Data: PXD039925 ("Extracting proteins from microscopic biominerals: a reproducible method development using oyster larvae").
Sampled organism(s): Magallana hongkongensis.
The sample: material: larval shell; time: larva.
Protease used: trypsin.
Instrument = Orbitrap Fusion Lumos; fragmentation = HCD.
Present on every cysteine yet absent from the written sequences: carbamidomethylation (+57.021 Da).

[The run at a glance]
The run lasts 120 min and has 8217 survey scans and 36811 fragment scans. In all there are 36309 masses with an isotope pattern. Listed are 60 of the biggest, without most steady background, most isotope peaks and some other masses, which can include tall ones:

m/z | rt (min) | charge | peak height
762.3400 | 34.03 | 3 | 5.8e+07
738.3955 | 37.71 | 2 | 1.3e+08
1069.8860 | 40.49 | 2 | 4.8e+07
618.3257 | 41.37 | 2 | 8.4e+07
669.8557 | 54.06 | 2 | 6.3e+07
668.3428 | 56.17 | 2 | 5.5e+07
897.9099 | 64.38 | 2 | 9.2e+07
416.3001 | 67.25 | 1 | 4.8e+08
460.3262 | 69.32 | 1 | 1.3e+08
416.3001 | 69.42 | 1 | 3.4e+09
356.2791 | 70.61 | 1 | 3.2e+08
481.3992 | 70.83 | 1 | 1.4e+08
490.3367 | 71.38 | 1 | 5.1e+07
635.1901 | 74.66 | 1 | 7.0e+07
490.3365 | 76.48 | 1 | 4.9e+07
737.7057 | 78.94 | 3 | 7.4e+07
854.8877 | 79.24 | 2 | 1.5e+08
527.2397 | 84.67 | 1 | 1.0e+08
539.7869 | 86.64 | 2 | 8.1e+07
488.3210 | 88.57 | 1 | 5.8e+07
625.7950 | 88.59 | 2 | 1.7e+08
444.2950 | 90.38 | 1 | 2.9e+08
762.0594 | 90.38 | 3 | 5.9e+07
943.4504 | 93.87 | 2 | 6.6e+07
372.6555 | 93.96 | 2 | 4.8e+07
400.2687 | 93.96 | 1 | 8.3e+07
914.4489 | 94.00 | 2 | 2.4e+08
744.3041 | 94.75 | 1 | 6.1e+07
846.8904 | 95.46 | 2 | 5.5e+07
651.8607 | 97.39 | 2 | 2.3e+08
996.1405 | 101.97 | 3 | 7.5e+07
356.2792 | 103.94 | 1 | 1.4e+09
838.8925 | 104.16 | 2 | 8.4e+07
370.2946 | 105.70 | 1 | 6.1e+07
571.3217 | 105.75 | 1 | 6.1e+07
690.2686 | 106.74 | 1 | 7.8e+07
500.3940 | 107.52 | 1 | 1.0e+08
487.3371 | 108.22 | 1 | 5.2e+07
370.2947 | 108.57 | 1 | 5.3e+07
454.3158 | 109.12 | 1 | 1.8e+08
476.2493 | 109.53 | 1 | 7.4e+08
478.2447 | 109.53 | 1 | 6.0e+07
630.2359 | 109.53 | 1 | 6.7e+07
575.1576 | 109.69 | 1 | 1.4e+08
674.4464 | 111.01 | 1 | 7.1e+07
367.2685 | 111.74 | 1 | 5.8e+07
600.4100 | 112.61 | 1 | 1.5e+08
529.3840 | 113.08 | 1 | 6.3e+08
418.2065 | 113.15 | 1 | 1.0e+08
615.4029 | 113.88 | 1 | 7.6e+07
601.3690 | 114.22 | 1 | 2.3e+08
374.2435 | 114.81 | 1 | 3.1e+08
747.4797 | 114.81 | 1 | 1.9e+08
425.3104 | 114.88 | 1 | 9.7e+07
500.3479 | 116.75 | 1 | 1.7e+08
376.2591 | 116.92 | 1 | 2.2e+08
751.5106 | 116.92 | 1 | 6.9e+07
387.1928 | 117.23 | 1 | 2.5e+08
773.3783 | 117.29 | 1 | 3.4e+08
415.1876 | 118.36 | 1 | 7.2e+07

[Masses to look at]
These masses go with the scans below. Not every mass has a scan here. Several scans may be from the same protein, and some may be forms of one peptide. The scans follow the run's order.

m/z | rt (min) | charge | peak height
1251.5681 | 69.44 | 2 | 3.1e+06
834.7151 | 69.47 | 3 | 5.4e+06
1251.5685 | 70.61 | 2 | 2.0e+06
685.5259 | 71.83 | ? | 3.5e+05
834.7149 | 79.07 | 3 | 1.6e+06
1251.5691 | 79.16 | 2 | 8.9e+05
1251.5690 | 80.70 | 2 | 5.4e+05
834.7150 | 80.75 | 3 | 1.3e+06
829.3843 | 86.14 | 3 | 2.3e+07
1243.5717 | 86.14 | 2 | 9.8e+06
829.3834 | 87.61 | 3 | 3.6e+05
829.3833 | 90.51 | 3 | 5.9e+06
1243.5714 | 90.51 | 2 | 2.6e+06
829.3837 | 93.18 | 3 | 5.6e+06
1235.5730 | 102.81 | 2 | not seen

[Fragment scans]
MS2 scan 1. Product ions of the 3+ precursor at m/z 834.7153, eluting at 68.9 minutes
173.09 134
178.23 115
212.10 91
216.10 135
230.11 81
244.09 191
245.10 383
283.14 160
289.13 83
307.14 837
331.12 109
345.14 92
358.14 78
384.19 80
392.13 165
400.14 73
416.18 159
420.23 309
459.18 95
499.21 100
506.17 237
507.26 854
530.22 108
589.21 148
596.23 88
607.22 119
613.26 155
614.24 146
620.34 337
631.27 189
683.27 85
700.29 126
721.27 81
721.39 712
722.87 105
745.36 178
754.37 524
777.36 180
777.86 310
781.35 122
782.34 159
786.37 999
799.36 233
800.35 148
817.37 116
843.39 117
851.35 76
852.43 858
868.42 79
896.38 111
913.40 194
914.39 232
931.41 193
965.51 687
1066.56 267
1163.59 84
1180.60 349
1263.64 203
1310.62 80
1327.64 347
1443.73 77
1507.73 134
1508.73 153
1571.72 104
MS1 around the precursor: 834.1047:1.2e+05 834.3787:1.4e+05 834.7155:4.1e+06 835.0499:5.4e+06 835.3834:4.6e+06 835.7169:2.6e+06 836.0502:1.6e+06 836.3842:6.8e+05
Fragment assignments: y2 at 307.14; y3 at 420.23; y4 at 507.26; y5 at 620.34; y6 at 721.39; y7 at 852.43; y8 at 965.51; y9 at 1066.56; y10 at 1180.60; y11 at 1327.64; y13 at 1571.72; y13^2 at 786.37; y14^2 at 843.39; b2 at 173.09; b4 at 416.18; b5 at 530.22; b6 at 631.27; b8 at 817.37; b9 at 931.41; y2-H2O at 289.13; y10-NH3 at 1163.59; y11-CH4SO at 1263.64; y11-NH3 at 1310.62; y13-CH4SO at 1507.73; y13-CH4SO^2 at 754.37; y13-H2O^2 at 777.36; y13-NH3^2 at 777.86; b3-H2O at 283.14; b6-H2O at 613.26; b6-NH3 at 614.24; b7-H2O at 700.29; b8-H2O at 799.36; b9-H2O at 913.40; b9-NH3 at 914.39; int NP at 212.10; int NT at 216.10; int TQ at 230.11; int QD at 244.09; int PM[Oxidation] at 245.10; int DNT at 331.12; int TQD at 345.14; int QDN at 358.14; int PM[Oxidation]M[Oxidation] at 392.13; int TQDN at 459.18; int NPM[Oxidation]M[Oxidation] at 506.17; int PM[Oxidation]M[Oxidation]NT at 607.22; y13-CH4SO+i at 1508.73
Possible identities:
* ATQDNTSVNPM[Oxidation]M[Oxidation]NTLMTLSLCK	98%

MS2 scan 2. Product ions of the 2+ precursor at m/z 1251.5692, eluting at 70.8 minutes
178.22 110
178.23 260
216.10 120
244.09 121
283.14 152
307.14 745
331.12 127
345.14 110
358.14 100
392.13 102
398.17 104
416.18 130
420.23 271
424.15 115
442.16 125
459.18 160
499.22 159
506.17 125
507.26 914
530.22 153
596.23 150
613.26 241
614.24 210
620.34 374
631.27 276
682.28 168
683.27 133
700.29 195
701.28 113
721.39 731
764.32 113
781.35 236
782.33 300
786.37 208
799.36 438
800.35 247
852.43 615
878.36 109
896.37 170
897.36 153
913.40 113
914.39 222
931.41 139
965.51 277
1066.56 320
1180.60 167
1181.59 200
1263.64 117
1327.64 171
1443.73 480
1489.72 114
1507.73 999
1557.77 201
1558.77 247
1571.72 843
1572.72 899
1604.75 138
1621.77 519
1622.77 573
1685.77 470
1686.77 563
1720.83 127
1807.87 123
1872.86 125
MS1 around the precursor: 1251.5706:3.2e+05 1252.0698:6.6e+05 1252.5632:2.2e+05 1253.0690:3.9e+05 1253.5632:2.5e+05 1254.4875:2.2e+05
Same neutral mass as scan 1, at another charge, but 2 min later. The peaks in common include that scan's y6, y7, y8, y9, y10, y11, y13 and y13^2.
Fragment assignments: y2 at 307.14; y3 at 420.23; y4 at 507.26; y5 at 620.34; y6 at 721.39; y7 at 852.43; y8 at 965.51; y9 at 1066.56; y10 at 1180.60; y11 at 1327.64; y13 at 1571.72; y13^2 at 786.37; y14 at 1685.77; b4 at 416.18; b5 at 530.22; b6 at 631.27; b9 at 931.41; y11-CH4SO at 1263.64; y13-CH4SO at 1507.73; y14-CH4SO at 1621.77; y16-CH4SO at 1807.87; b3-H2O at 283.14; b4-H2O at 398.17; b6-H2O at 613.26; b6-NH3 at 614.24; b7-H2O at 700.29; b7-NH3 at 701.28; b8-H2O at 799.36; b9-H2O at 913.40; b9-NH3 at 914.39; int NT at 216.10; int QD at 244.09; int DNT at 331.12; int TQD at 345.14; int QDN at 358.14; int PM[Oxidation]M[Oxidation] at 392.13; int TQDN at 459.18; int NPM[Oxidation]M[Oxidation] at 506.17; y13+i at 1572.72; y14-CH4SO+i at 1622.77; y14+i at 1686.77
Possible identities:
* ATQDNTSVNPM[Oxidation]M[Oxidation]NTLMTLSLCK	99%

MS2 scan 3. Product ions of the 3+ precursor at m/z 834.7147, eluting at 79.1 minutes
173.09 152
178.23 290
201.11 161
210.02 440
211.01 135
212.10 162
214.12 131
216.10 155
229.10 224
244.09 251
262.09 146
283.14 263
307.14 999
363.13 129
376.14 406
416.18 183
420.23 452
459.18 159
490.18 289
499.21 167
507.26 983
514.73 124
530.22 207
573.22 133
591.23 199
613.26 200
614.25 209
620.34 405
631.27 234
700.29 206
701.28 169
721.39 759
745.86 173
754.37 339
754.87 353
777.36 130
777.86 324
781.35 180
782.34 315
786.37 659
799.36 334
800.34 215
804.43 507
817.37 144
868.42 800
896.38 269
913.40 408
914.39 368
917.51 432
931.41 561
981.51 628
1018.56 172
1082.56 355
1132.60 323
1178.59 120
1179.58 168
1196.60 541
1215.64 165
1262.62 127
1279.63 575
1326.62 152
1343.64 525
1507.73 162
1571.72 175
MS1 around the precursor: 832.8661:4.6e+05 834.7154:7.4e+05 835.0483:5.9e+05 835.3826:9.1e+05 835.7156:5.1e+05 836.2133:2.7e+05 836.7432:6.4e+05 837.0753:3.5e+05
Same neutral mass as scan 2, at another charge, but 8 min later. A modification may sit on another residue here, which would move the fragments between the two sites. Recurring here: scan 2's b9, y2, y3, y4, y5, y6, y13 and y13^2.
Fragment assignments: y2 at 307.14; y3 at 420.23; y4 at 507.26; y5 at 620.34; y6 at 721.39; y7 at 868.42; y8 at 981.51; y9 at 1082.56; y10 at 1196.60; y11 at 1343.64; y13 at 1571.72; y13^2 at 786.37; b2 at 173.09; b4 at 416.18; b5 at 530.22; b6 at 631.27; b8 at 817.37; b9 at 931.41; y7-CH4SO at 804.43; y8-CH4SO at 917.51; y9-CH4SO at 1018.56; y10-CH4SO at 1132.60; y10-H2O at 1178.59; y10-NH3 at 1179.58; y11-CH4SO at 1279.63; y11-NH3 at 1326.62; y13-CH4SO at 1507.73; y13-CH4SO^2 at 754.37; y13-H2O^2 at 777.36; y13-NH3^2 at 777.86; b3-H2O at 283.14; b6-H2O at 613.26; b6-NH3 at 614.25; b7-H2O at 700.29; b7-NH3 at 701.28; b8-H2O at 799.36; b8-NH3 at 800.34; b9-H2O at 913.40; b9-NH3 at 914.39; int PM-CO at 201.11; int NP at 212.10; int VN at 214.12; int NT at 216.10; int PM at 229.10; int QD at 244.09; int M[Oxidation]N at 262.09; int M[Oxidation]NT at 363.13; int PMM[Oxidation] at 376.14; int TQDN at 459.18; int NPMM[Oxidation] at 490.18; int PMM[Oxidation]NT at 591.23; y13-CH4SO^2+i at 754.87
Possible identities:
* ATQDNTSVNPMM[Oxidation]NTLM[Oxidation]TLSLCK	90%
* ATQDNTSVNPM[Oxidation]MNTLM[Oxidation]TLSLCK	5%
Same sequence; the site is what is uncertain.

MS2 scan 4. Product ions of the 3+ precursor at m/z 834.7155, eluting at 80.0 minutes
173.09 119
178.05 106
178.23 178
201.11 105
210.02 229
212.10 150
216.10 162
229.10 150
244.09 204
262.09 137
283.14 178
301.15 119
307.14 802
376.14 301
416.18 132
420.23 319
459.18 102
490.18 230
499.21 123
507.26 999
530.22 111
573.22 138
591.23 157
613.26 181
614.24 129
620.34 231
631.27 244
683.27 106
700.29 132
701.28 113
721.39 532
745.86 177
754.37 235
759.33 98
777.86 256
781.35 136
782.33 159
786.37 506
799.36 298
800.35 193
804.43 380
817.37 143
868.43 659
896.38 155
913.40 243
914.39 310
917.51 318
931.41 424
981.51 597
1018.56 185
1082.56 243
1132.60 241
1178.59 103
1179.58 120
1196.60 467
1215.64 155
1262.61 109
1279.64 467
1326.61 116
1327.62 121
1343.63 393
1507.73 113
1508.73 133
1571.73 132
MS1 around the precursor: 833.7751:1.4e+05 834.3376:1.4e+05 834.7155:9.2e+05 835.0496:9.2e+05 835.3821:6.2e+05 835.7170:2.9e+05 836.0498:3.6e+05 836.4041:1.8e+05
Same precursor as scan 1, but 11 min later. A modification may sit on another residue here, which would move the fragments between the two sites. Shared peaks include scan 1's b9, y2, y3, y4, y5, y6, y13 and y13^2.
Fragment assignments: y2 at 307.14; y3 at 420.23; y4 at 507.26; y5 at 620.34; y6 at 721.39; y7 at 868.43; y8 at 981.51; y9 at 1082.56; y10 at 1196.60; y11 at 1343.63; y13 at 1571.73; y13^2 at 786.37; b2 at 173.09; b3 at 301.15; b4 at 416.18; b5 at 530.22; b6 at 631.27; b8 at 817.37; b9 at 931.41; y7-CH4SO at 804.43; y8-CH4SO at 917.51; y9-CH4SO at 1018.56; y10-CH4SO at 1132.60; y10-H2O at 1178.59; y10-NH3 at 1179.58; y11-CH4SO at 1279.64; y11-NH3 at 1326.61; y13-CH4SO at 1507.73; y13-CH4SO^2 at 754.37; y13-NH3^2 at 777.86; b3-H2O at 283.14; b6-H2O at 613.26; b6-NH3 at 614.24; b7-H2O at 700.29; b7-NH3 at 701.28; b8-H2O at 799.36; b9-H2O at 913.40; b9-NH3 at 914.39; int PM-CO at 201.11; int NP at 212.10; int NT at 216.10; int PM at 229.10; int QD at 244.09; int M[Oxidation]N at 262.09; int PMM[Oxidation] at 376.14; int TQDN at 459.18; int NPMM[Oxidation] at 490.18; int PMM[Oxidation]NT at 591.23; y11-NH3+i at 1327.62; y13-CH4SO+i at 1508.73
Possible identities:
* ATQDNTSVNPMM[Oxidation]NTLM[Oxidation]TLSLCK	90%
* ATQDNTSVNPM[Oxidation]MNTLM[Oxidation]TLSLCK	10%
Same sequence; the site is what is uncertain.

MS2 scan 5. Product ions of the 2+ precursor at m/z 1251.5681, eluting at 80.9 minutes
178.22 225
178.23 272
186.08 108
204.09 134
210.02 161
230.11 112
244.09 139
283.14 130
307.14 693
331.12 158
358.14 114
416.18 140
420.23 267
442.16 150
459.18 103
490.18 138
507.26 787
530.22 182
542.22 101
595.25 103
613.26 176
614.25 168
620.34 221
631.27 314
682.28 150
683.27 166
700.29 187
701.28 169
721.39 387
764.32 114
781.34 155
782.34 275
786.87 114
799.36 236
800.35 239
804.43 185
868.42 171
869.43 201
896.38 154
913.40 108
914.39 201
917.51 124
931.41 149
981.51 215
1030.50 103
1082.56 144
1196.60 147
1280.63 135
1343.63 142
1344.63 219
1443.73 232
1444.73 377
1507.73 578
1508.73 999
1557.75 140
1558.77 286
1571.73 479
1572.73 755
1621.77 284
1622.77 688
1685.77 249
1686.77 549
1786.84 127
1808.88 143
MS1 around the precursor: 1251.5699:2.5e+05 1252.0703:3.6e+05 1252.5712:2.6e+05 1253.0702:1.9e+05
Same neutral mass as scan 3, at another charge, but 2 min later. Shared peaks include that scan's y5, y6, y7, y8, y9, y10, y11 and y13.
Fragment assignments: y2 at 307.14; y3 at 420.23; y4 at 507.26; y5 at 620.34; y6 at 721.39; y7 at 868.42; y8 at 981.51; y9 at 1082.56; y10 at 1196.60; y11 at 1343.63; y13 at 1571.73; y14 at 1685.77; b4 at 416.18; b5 at 530.22; b6 at 631.27; b9 at 931.41; y7-CH4SO at 804.43; y8-CH4SO at 917.51; y13-CH4SO at 1507.73; y14-CH4SO at 1621.77; b3-H2O at 283.14; b6-H2O at 613.26; b6-NH3 at 614.25; b7-H2O at 700.29; b8-H2O at 799.36; b9-H2O at 913.40; b9-NH3 at 914.39; int TQ at 230.11; int QD at 244.09; int DNT at 331.12; int QDN at 358.14; int TQDN at 459.18; int NPMM[Oxidation] at 490.18; y11+i at 1344.63; y13-CH4SO+i at 1508.73; y13+i at 1572.73
Possible identities:
* ATQDNTSVNPMM[Oxidation]NTLM[Oxidation]TLSLCK	90%
* ATQDNTSVNPM[Oxidation]MNTLM[Oxidation]TLSLCK	10%
Same sequence; the site is what is uncertain.

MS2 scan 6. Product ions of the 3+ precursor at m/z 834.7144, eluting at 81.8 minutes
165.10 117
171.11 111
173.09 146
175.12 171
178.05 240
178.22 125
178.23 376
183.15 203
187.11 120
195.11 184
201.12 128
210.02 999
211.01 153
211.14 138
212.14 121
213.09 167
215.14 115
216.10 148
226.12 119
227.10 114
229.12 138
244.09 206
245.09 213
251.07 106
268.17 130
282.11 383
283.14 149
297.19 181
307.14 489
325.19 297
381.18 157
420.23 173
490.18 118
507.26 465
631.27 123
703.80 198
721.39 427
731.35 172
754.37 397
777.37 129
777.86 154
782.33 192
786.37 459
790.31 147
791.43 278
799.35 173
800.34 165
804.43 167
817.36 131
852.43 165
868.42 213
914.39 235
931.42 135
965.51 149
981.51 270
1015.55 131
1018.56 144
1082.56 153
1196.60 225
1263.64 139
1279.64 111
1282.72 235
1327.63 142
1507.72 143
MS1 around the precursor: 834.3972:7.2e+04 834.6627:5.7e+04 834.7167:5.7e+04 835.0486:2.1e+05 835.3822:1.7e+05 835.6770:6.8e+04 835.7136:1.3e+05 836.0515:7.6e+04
Same neutral mass as scan 5, at another charge. A modification may sit on another residue here, which would move the fragments between the two sites. Recurring here: scan 5's y2, y3, y4, y6, y7, y8, y9 and y10.
Fragment assignments: y2 at 307.14; y3 at 420.23; y4 at 507.26; y6 at 721.39; y7 at 868.42; y8 at 981.51; y9 at 1082.56; y10 at 1196.60; y11 at 1327.63; y13^2 at 786.37; b2 at 173.09; b6 at 631.27; b8 at 817.36; b9 at 931.42; y7-CH4SO at 804.43; y9-CH4SO at 1018.56; y11-CH4SO at 1263.64; y13-CH4SO at 1507.72; y13-CH4SO^2 at 754.37; y13-H2O^2 at 777.37; y13-NH3^2 at 777.86; b3-H2O at 283.14; b8-H2O at 799.35; b8-NH3 at 800.34; b9-NH3 at 914.39; int NPM[Oxidation]M at 490.18
Possible identities:
* ATQDNTSVNPM[Oxidation]MNTLM[Oxidation]TLSLCK	90%
* ATQDNTSVNPMM[Oxidation]NTLM[Oxidation]TLSLCK	5%
Same sequence; the site is what is uncertain.

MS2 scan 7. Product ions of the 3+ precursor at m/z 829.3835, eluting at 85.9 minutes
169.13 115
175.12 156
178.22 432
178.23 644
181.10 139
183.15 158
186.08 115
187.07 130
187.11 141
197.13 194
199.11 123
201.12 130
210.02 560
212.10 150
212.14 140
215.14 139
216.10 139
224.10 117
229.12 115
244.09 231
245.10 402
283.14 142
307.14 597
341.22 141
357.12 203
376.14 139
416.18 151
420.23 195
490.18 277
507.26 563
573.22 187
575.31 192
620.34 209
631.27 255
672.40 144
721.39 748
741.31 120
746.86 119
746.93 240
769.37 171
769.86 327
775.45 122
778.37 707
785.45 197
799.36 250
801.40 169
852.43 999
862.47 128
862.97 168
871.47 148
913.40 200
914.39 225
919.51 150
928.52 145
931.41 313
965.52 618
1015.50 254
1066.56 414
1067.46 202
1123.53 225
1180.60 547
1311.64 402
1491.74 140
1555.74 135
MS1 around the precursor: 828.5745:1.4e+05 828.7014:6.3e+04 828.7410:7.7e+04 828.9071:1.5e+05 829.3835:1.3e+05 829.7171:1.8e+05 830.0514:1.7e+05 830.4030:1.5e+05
Compared with scan 6, this peptide measures about 15.99 Da lighter. Recurring here: scan 6's b6, b9, y2, y3, y4 and y6. Shifted by that mass: that scan's y7 to 852.43, y8 to 965.52, y9 to 1066.56, y10 to 1180.60, y11 to 1311.64.
Fragment assignments: y2 at 307.14; y3 at 420.23; y4 at 507.26; y5 at 620.34; y6 at 721.39; y7 at 852.43; y8 at 965.52; y9 at 1066.56; y10 at 1180.60; y11 at 1311.64; y13 at 1555.74; y13^2 at 778.37; b4 at 416.18; b6 at 631.27; b9 at 931.41; y13-CH4SO at 1491.74; y13-H2O^2 at 769.37; y13-NH3^2 at 769.86; b3-H2O at 283.14; b8-H2O at 799.36; b9-H2O at 913.40; b9-NH3 at 914.39; int SV at 187.11; int TL-H2O at 197.13; int LS at 201.12; int NP at 212.10; int TL at 215.14; int NT at 216.10; int QD at 244.09; int PM[Oxidation] at 245.10; int PM[Oxidation]M at 376.14; int NPM[Oxidation]M at 490.18
Possible identities:
* ATQDNTSVNPM[Oxidation]MNTLMTLSLCK	90%
* ATQDNTSVNPMM[Oxidation]NTLMTLSLCK	5%
Same sequence; the site is what is uncertain.

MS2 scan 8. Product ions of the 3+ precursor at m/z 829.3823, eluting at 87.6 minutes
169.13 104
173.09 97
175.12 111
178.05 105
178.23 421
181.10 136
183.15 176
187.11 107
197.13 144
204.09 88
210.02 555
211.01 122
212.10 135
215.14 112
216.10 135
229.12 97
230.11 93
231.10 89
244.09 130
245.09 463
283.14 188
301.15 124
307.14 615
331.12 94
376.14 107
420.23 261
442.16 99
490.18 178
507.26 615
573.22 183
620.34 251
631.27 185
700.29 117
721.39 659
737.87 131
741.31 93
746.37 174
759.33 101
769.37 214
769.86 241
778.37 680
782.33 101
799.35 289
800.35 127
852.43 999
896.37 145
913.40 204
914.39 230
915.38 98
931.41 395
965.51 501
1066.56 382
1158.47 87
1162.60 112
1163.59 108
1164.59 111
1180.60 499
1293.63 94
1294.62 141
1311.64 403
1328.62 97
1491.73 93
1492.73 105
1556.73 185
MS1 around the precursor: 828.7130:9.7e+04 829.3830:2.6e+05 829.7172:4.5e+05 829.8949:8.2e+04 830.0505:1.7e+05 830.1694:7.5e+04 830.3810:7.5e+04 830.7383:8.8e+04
The same precursor as scan 7, but 2 min later. The peaks in common include that scan's y5, y6, y7, y8, y9, y10, y11 and y13^2.
Fragment assignments: y2 at 307.14; y3 at 420.23; y4 at 507.26; y5 at 620.34; y6 at 721.39; y7 at 852.43; y8 at 965.51; y9 at 1066.56; y10 at 1180.60; y11 at 1311.64; y13^2 at 778.37; b2 at 173.09; b3 at 301.15; b6 at 631.27; b9 at 931.41; y10-H2O at 1162.60; y10-NH3 at 1163.59; y11-H2O at 1293.63; y11-NH3 at 1294.62; y13-CH4SO at 1491.73; y13-CH4SO^2 at 746.37; y13-H2O^2 at 769.37; y13-NH3^2 at 769.86; b3-H2O at 283.14; b7-H2O at 700.29; b8-H2O at 799.35; b8-NH3 at 800.35; b9-H2O at 913.40; b11-NH3 at 1158.47; int SV at 187.11; int TL-H2O at 197.13; int NP at 212.10; int TL at 215.14; int NT at 216.10; int TQ at 230.11; int QD at 244.09; int PM[Oxidation] at 245.09; int DNT at 331.12; int PM[Oxidation]M at 376.14; int NPM[Oxidation]M at 490.18; b9-H2O+i at 914.39; y10-NH3+i at 1164.59; y13-CH4SO+i at 1492.73
Possible identities:
* ATQDNTSVNPM[Oxidation]MNTLMTLSLCK	98%

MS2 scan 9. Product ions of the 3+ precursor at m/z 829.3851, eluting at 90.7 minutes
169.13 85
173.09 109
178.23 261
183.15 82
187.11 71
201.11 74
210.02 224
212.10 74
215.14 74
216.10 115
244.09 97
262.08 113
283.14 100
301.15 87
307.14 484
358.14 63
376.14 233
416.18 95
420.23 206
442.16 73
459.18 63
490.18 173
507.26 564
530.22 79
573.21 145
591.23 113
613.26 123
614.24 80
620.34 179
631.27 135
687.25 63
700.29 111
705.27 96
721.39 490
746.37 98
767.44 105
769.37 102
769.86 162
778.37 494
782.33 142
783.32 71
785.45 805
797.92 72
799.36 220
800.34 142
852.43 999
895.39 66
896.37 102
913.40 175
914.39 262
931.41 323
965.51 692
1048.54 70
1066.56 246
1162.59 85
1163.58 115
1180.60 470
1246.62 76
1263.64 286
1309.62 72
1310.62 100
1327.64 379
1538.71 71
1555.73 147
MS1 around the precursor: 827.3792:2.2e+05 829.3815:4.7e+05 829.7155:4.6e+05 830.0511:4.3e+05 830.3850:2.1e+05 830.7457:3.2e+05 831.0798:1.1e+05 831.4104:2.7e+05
The same precursor as scan 7, but 5 min later. A modification may sit on another residue here, which would move the fragments between the two sites. Recurring here: that scan's y5, y6, y7, y8, y9, y10, y13 and y13^2.
Fragment assignments: y2 at 307.14; y3 at 420.23; y4 at 507.26; y5 at 620.34; y6 at 721.39; y7 at 852.43; y8 at 965.51; y9 at 1066.56; y10 at 1180.60; y11 at 1327.64; y13 at 1555.73; y13^2 at 778.37; b2 at 173.09; b3 at 301.15; b4 at 416.18; b5 at 530.22; b6 at 631.27; b9 at 931.41; y9-H2O at 1048.54; y10-H2O at 1162.59; y10-NH3 at 1163.58; y11-CH4SO at 1263.64; y11-H2O at 1309.62; y11-NH3 at 1310.62; y13-NH3 at 1538.71; y13-CH4SO^2 at 746.37; y13-H2O^2 at 769.37; y13-NH3^2 at 769.86; b3-H2O at 283.14; b6-H2O at 613.26; b6-NH3 at 614.24; b7-H2O at 700.29; b8-H2O at 799.36; b8-NH3 at 800.34; b9-H2O at 913.40; b9-NH3 at 914.39; int SV at 187.11; int NP at 212.10; int TL at 215.14; int NT at 216.10; int QD at 244.09; int M[Oxidation]N at 262.08; int QDN at 358.14; int PMM[Oxidation] at 376.14; int TQDN at 459.18; int NPMM[Oxidation] at 490.18; int PMM[Oxidation]NT at 591.23
Possible identities:
* ATQDNTSVNPMM[Oxidation]NTLMTLSLCK	95%

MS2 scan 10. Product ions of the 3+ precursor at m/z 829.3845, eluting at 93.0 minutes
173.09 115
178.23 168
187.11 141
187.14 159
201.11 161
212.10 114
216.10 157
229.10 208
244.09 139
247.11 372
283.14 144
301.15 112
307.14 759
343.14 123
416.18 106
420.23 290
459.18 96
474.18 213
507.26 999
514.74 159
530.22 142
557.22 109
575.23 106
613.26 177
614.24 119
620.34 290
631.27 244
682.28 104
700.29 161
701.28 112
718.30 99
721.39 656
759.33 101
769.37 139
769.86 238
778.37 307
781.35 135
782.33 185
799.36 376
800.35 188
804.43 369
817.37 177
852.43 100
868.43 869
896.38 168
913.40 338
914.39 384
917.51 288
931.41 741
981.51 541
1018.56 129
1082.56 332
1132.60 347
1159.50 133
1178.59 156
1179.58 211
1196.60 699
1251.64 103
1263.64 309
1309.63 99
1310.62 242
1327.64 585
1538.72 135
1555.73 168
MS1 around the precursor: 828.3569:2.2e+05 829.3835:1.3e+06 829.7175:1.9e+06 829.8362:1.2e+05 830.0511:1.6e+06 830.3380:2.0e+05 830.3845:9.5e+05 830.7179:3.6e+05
The same precursor as scan 9, but 2 min later. A modification may sit on another residue here, which would move the fragments between the two sites. The peaks in common include that scan's y2, y3, y4, y5, y6, y11, y13 and y13^2.
Fragment assignments: y2 at 307.14; y3 at 420.23; y4 at 507.26; y5 at 620.34; y6 at 721.39; y7 at 868.43; y8 at 981.51; y9 at 1082.56; y10 at 1196.60; y11 at 1327.64; y13 at 1555.73; y13^2 at 778.37; b2 at 173.09; b3 at 301.15; b4 at 416.18; b5 at 530.22; b6 at 631.27; b7 at 718.30; b8 at 817.37; b9 at 931.41; b11 at 1159.50; y7-CH4SO at 804.43; y8-CH4SO at 917.51; y9-CH4SO at 1018.56; y10-CH4SO at 1132.60; y10-H2O at 1178.59; y10-NH3 at 1179.58; y11-CH4SO at 1263.64; y11-H2O at 1309.63; y11-NH3 at 1310.62; y13-NH3 at 1538.72; y13-H2O^2 at 769.37; y13-NH3^2 at 769.86; b3-H2O at 283.14; b6-H2O at 613.26; b6-NH3 at 614.24; b7-H2O at 700.29; b8-H2O at 799.36; b8-NH3 at 800.35; b9-H2O at 913.40; b9-NH3 at 914.39; int SV at 187.11; int PM-CO at 201.11; int NP at 212.10; int NT at 216.10; int PM at 229.10; int QD at 244.09; int NPM at 343.14; int TQDN at 459.18; int NPMM at 474.18; int PMMNT at 575.23
Possible identities:
* ATQDNTSVNPMMNTLM[Oxidation]TLSLCK	99%

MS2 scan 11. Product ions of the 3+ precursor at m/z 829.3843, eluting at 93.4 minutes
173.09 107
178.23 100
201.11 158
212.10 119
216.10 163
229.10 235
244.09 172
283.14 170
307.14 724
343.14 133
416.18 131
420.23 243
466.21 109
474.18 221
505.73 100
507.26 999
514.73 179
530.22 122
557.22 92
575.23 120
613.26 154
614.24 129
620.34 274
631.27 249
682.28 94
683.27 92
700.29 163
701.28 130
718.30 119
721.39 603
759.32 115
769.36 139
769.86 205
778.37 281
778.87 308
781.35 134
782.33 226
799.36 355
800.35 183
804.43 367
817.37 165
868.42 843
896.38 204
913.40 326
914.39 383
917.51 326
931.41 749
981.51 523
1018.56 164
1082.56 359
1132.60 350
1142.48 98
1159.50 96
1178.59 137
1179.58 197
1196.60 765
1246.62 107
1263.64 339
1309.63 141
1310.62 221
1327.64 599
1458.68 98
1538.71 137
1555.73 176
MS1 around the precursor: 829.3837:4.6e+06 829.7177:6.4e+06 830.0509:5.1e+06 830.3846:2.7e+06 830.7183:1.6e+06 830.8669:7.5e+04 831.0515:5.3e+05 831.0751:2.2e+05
Same precursor as scan 10 and at about the same time. The peaks in common include that scan's y6, y7, y8, y9, y10, y11, y13 and y13^2.
Fragment assignments: y2 at 307.14; y3 at 420.23; y4 at 507.26; y5 at 620.34; y6 at 721.39; y7 at 868.42; y8 at 981.51; y9 at 1082.56; y10 at 1196.60; y11 at 1327.64; y12 at 1458.68; y13 at 1555.73; y13^2 at 778.37; b2 at 173.09; b4 at 416.18; b5 at 530.22; b6 at 631.27; b7 at 718.30; b8 at 817.37; b9 at 931.41; b11 at 1159.50; y7-CH4SO at 804.43; y8-CH4SO at 917.51; y9-CH4SO at 1018.56; y10-CH4SO at 1132.60; y10-H2O at 1178.59; y10-NH3 at 1179.58; y11-CH4SO at 1263.64; y11-H2O at 1309.63; y11-NH3 at 1310.62; y13-NH3 at 1538.71; y13-H2O^2 at 769.36; y13-NH3^2 at 769.86; b3-H2O at 283.14; b6-H2O at 613.26; b6-NH3 at 614.24; b7-H2O at 700.29; b7-NH3 at 701.28; b8-H2O at 799.36; b9-H2O at 913.40; b9-NH3 at 914.39; b11-NH3 at 1142.48; int PM-CO at 201.11; int NP at 212.10; int NT at 216.10; int PM at 229.10; int QD at 244.09; int NPM at 343.14; int NPMM at 474.18; int PMMNT at 575.23; y13^2+i at 778.87
Possible identities:
* ATQDNTSVNPMMNTLM[Oxidation]TLSLCK	99%

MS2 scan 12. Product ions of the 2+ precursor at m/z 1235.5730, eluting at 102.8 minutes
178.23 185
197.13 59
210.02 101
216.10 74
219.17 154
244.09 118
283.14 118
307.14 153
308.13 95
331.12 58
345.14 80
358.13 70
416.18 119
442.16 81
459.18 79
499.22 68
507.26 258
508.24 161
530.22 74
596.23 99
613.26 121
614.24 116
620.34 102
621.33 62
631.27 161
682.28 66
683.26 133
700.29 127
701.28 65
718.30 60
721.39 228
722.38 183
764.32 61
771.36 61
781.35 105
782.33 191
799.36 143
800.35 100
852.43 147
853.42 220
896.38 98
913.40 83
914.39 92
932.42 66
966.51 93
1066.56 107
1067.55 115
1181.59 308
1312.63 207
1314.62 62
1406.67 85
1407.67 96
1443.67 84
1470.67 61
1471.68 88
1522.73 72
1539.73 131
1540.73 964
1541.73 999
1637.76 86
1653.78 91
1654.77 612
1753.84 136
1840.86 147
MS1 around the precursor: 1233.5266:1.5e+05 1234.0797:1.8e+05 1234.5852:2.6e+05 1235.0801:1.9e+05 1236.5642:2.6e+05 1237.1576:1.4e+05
Compared with scan 8, the neutral mass is about 15.99 Da lighter. The peaks in common include that scan's b6, y2, y4, y5, y6, y7 and y9.
Fragment assignments: y2 at 307.14; y4 at 507.26; y5 at 620.34; y6 at 721.39; y7 at 852.43; y9 at 1066.56; y13 at 1539.73; y14 at 1653.78; b4 at 416.18; b5 at 530.22; b6 at 631.27; b7 at 718.30; y13-NH3 at 1522.73; b3-H2O at 283.14; b6-H2O at 613.26; b6-NH3 at 614.24; b7-H2O at 700.29; b7-NH3 at 701.28; b8-H2O at 799.36; b9-H2O at 913.40; b9-NH3 at 914.39; int DNT at 331.12; int TQD at 345.14; int QDN at 358.13; int TQDN at 459.18
Possible identities:
* ATQDNTSVNPMMNTLMTLSLCK	99%

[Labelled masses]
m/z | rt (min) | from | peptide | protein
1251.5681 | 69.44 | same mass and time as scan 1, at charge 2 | ATQDNTSVNPM[Oxidation]M[Oxidation]NTLMTLSLCK | Clip domain-containing protein (A0A8W8L2E2)
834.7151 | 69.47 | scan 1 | ATQDNTSVNPM[Oxidation]M[Oxidation]NTLMTLSLCK | Clip domain-containing protein (A0A8W8L2E2)
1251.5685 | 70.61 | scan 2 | ATQDNTSVNPM[Oxidation]M[Oxidation]NTLMTLSLCK | Clip domain-containing protein (A0A8W8L2E2)
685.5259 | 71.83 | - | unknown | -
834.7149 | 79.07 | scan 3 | ATQDNTSVNPMM[Oxidation]NTLM[Oxidation]TLSLCK (site uncertain) | Clip domain-containing protein (A0A8W8L2E2)
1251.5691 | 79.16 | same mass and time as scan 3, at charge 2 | ATQDNTSVNPMM[Oxidation]NTLM[Oxidation]TLSLCK (site uncertain) | Clip domain-containing protein (A0A8W8L2E2)
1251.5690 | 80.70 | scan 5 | ATQDNTSVNPMM[Oxidation]NTLM[Oxidation]TLSLCK (site uncertain) | Clip domain-containing protein (A0A8W8L2E2)
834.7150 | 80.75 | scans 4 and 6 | ATQDNTSVNPM[Oxidation]MNTLM[Oxidation]TLSLCK (site uncertain) | Clip domain-containing protein (A0A8W8L2E2)
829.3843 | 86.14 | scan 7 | ATQDNTSVNPM[Oxidation]MNTLMTLSLCK (site uncertain) | Clip domain-containing protein (A0A8W8L2E2)
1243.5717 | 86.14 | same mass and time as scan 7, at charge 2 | ATQDNTSVNPM[Oxidation]MNTLMTLSLCK (site uncertain) | Clip domain-containing protein (A0A8W8L2E2)
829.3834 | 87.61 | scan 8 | ATQDNTSVNPM[Oxidation]MNTLMTLSLCK | Clip domain-containing protein (A0A8W8L2E2)
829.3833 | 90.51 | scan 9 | ATQDNTSVNPMM[Oxidation]NTLMTLSLCK | Clip domain-containing protein (A0A8W8L2E2)
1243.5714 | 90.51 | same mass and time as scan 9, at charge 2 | ATQDNTSVNPMM[Oxidation]NTLMTLSLCK | Clip domain-containing protein (A0A8W8L2E2)
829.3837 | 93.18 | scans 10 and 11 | ATQDNTSVNPMMNTLM[Oxidation]TLSLCK | Clip domain-containing protein (A0A8W8L2E2)
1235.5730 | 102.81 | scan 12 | ATQDNTSVNPMMNTLMTLSLCK | Clip domain-containing protein (A0A8W8L2E2)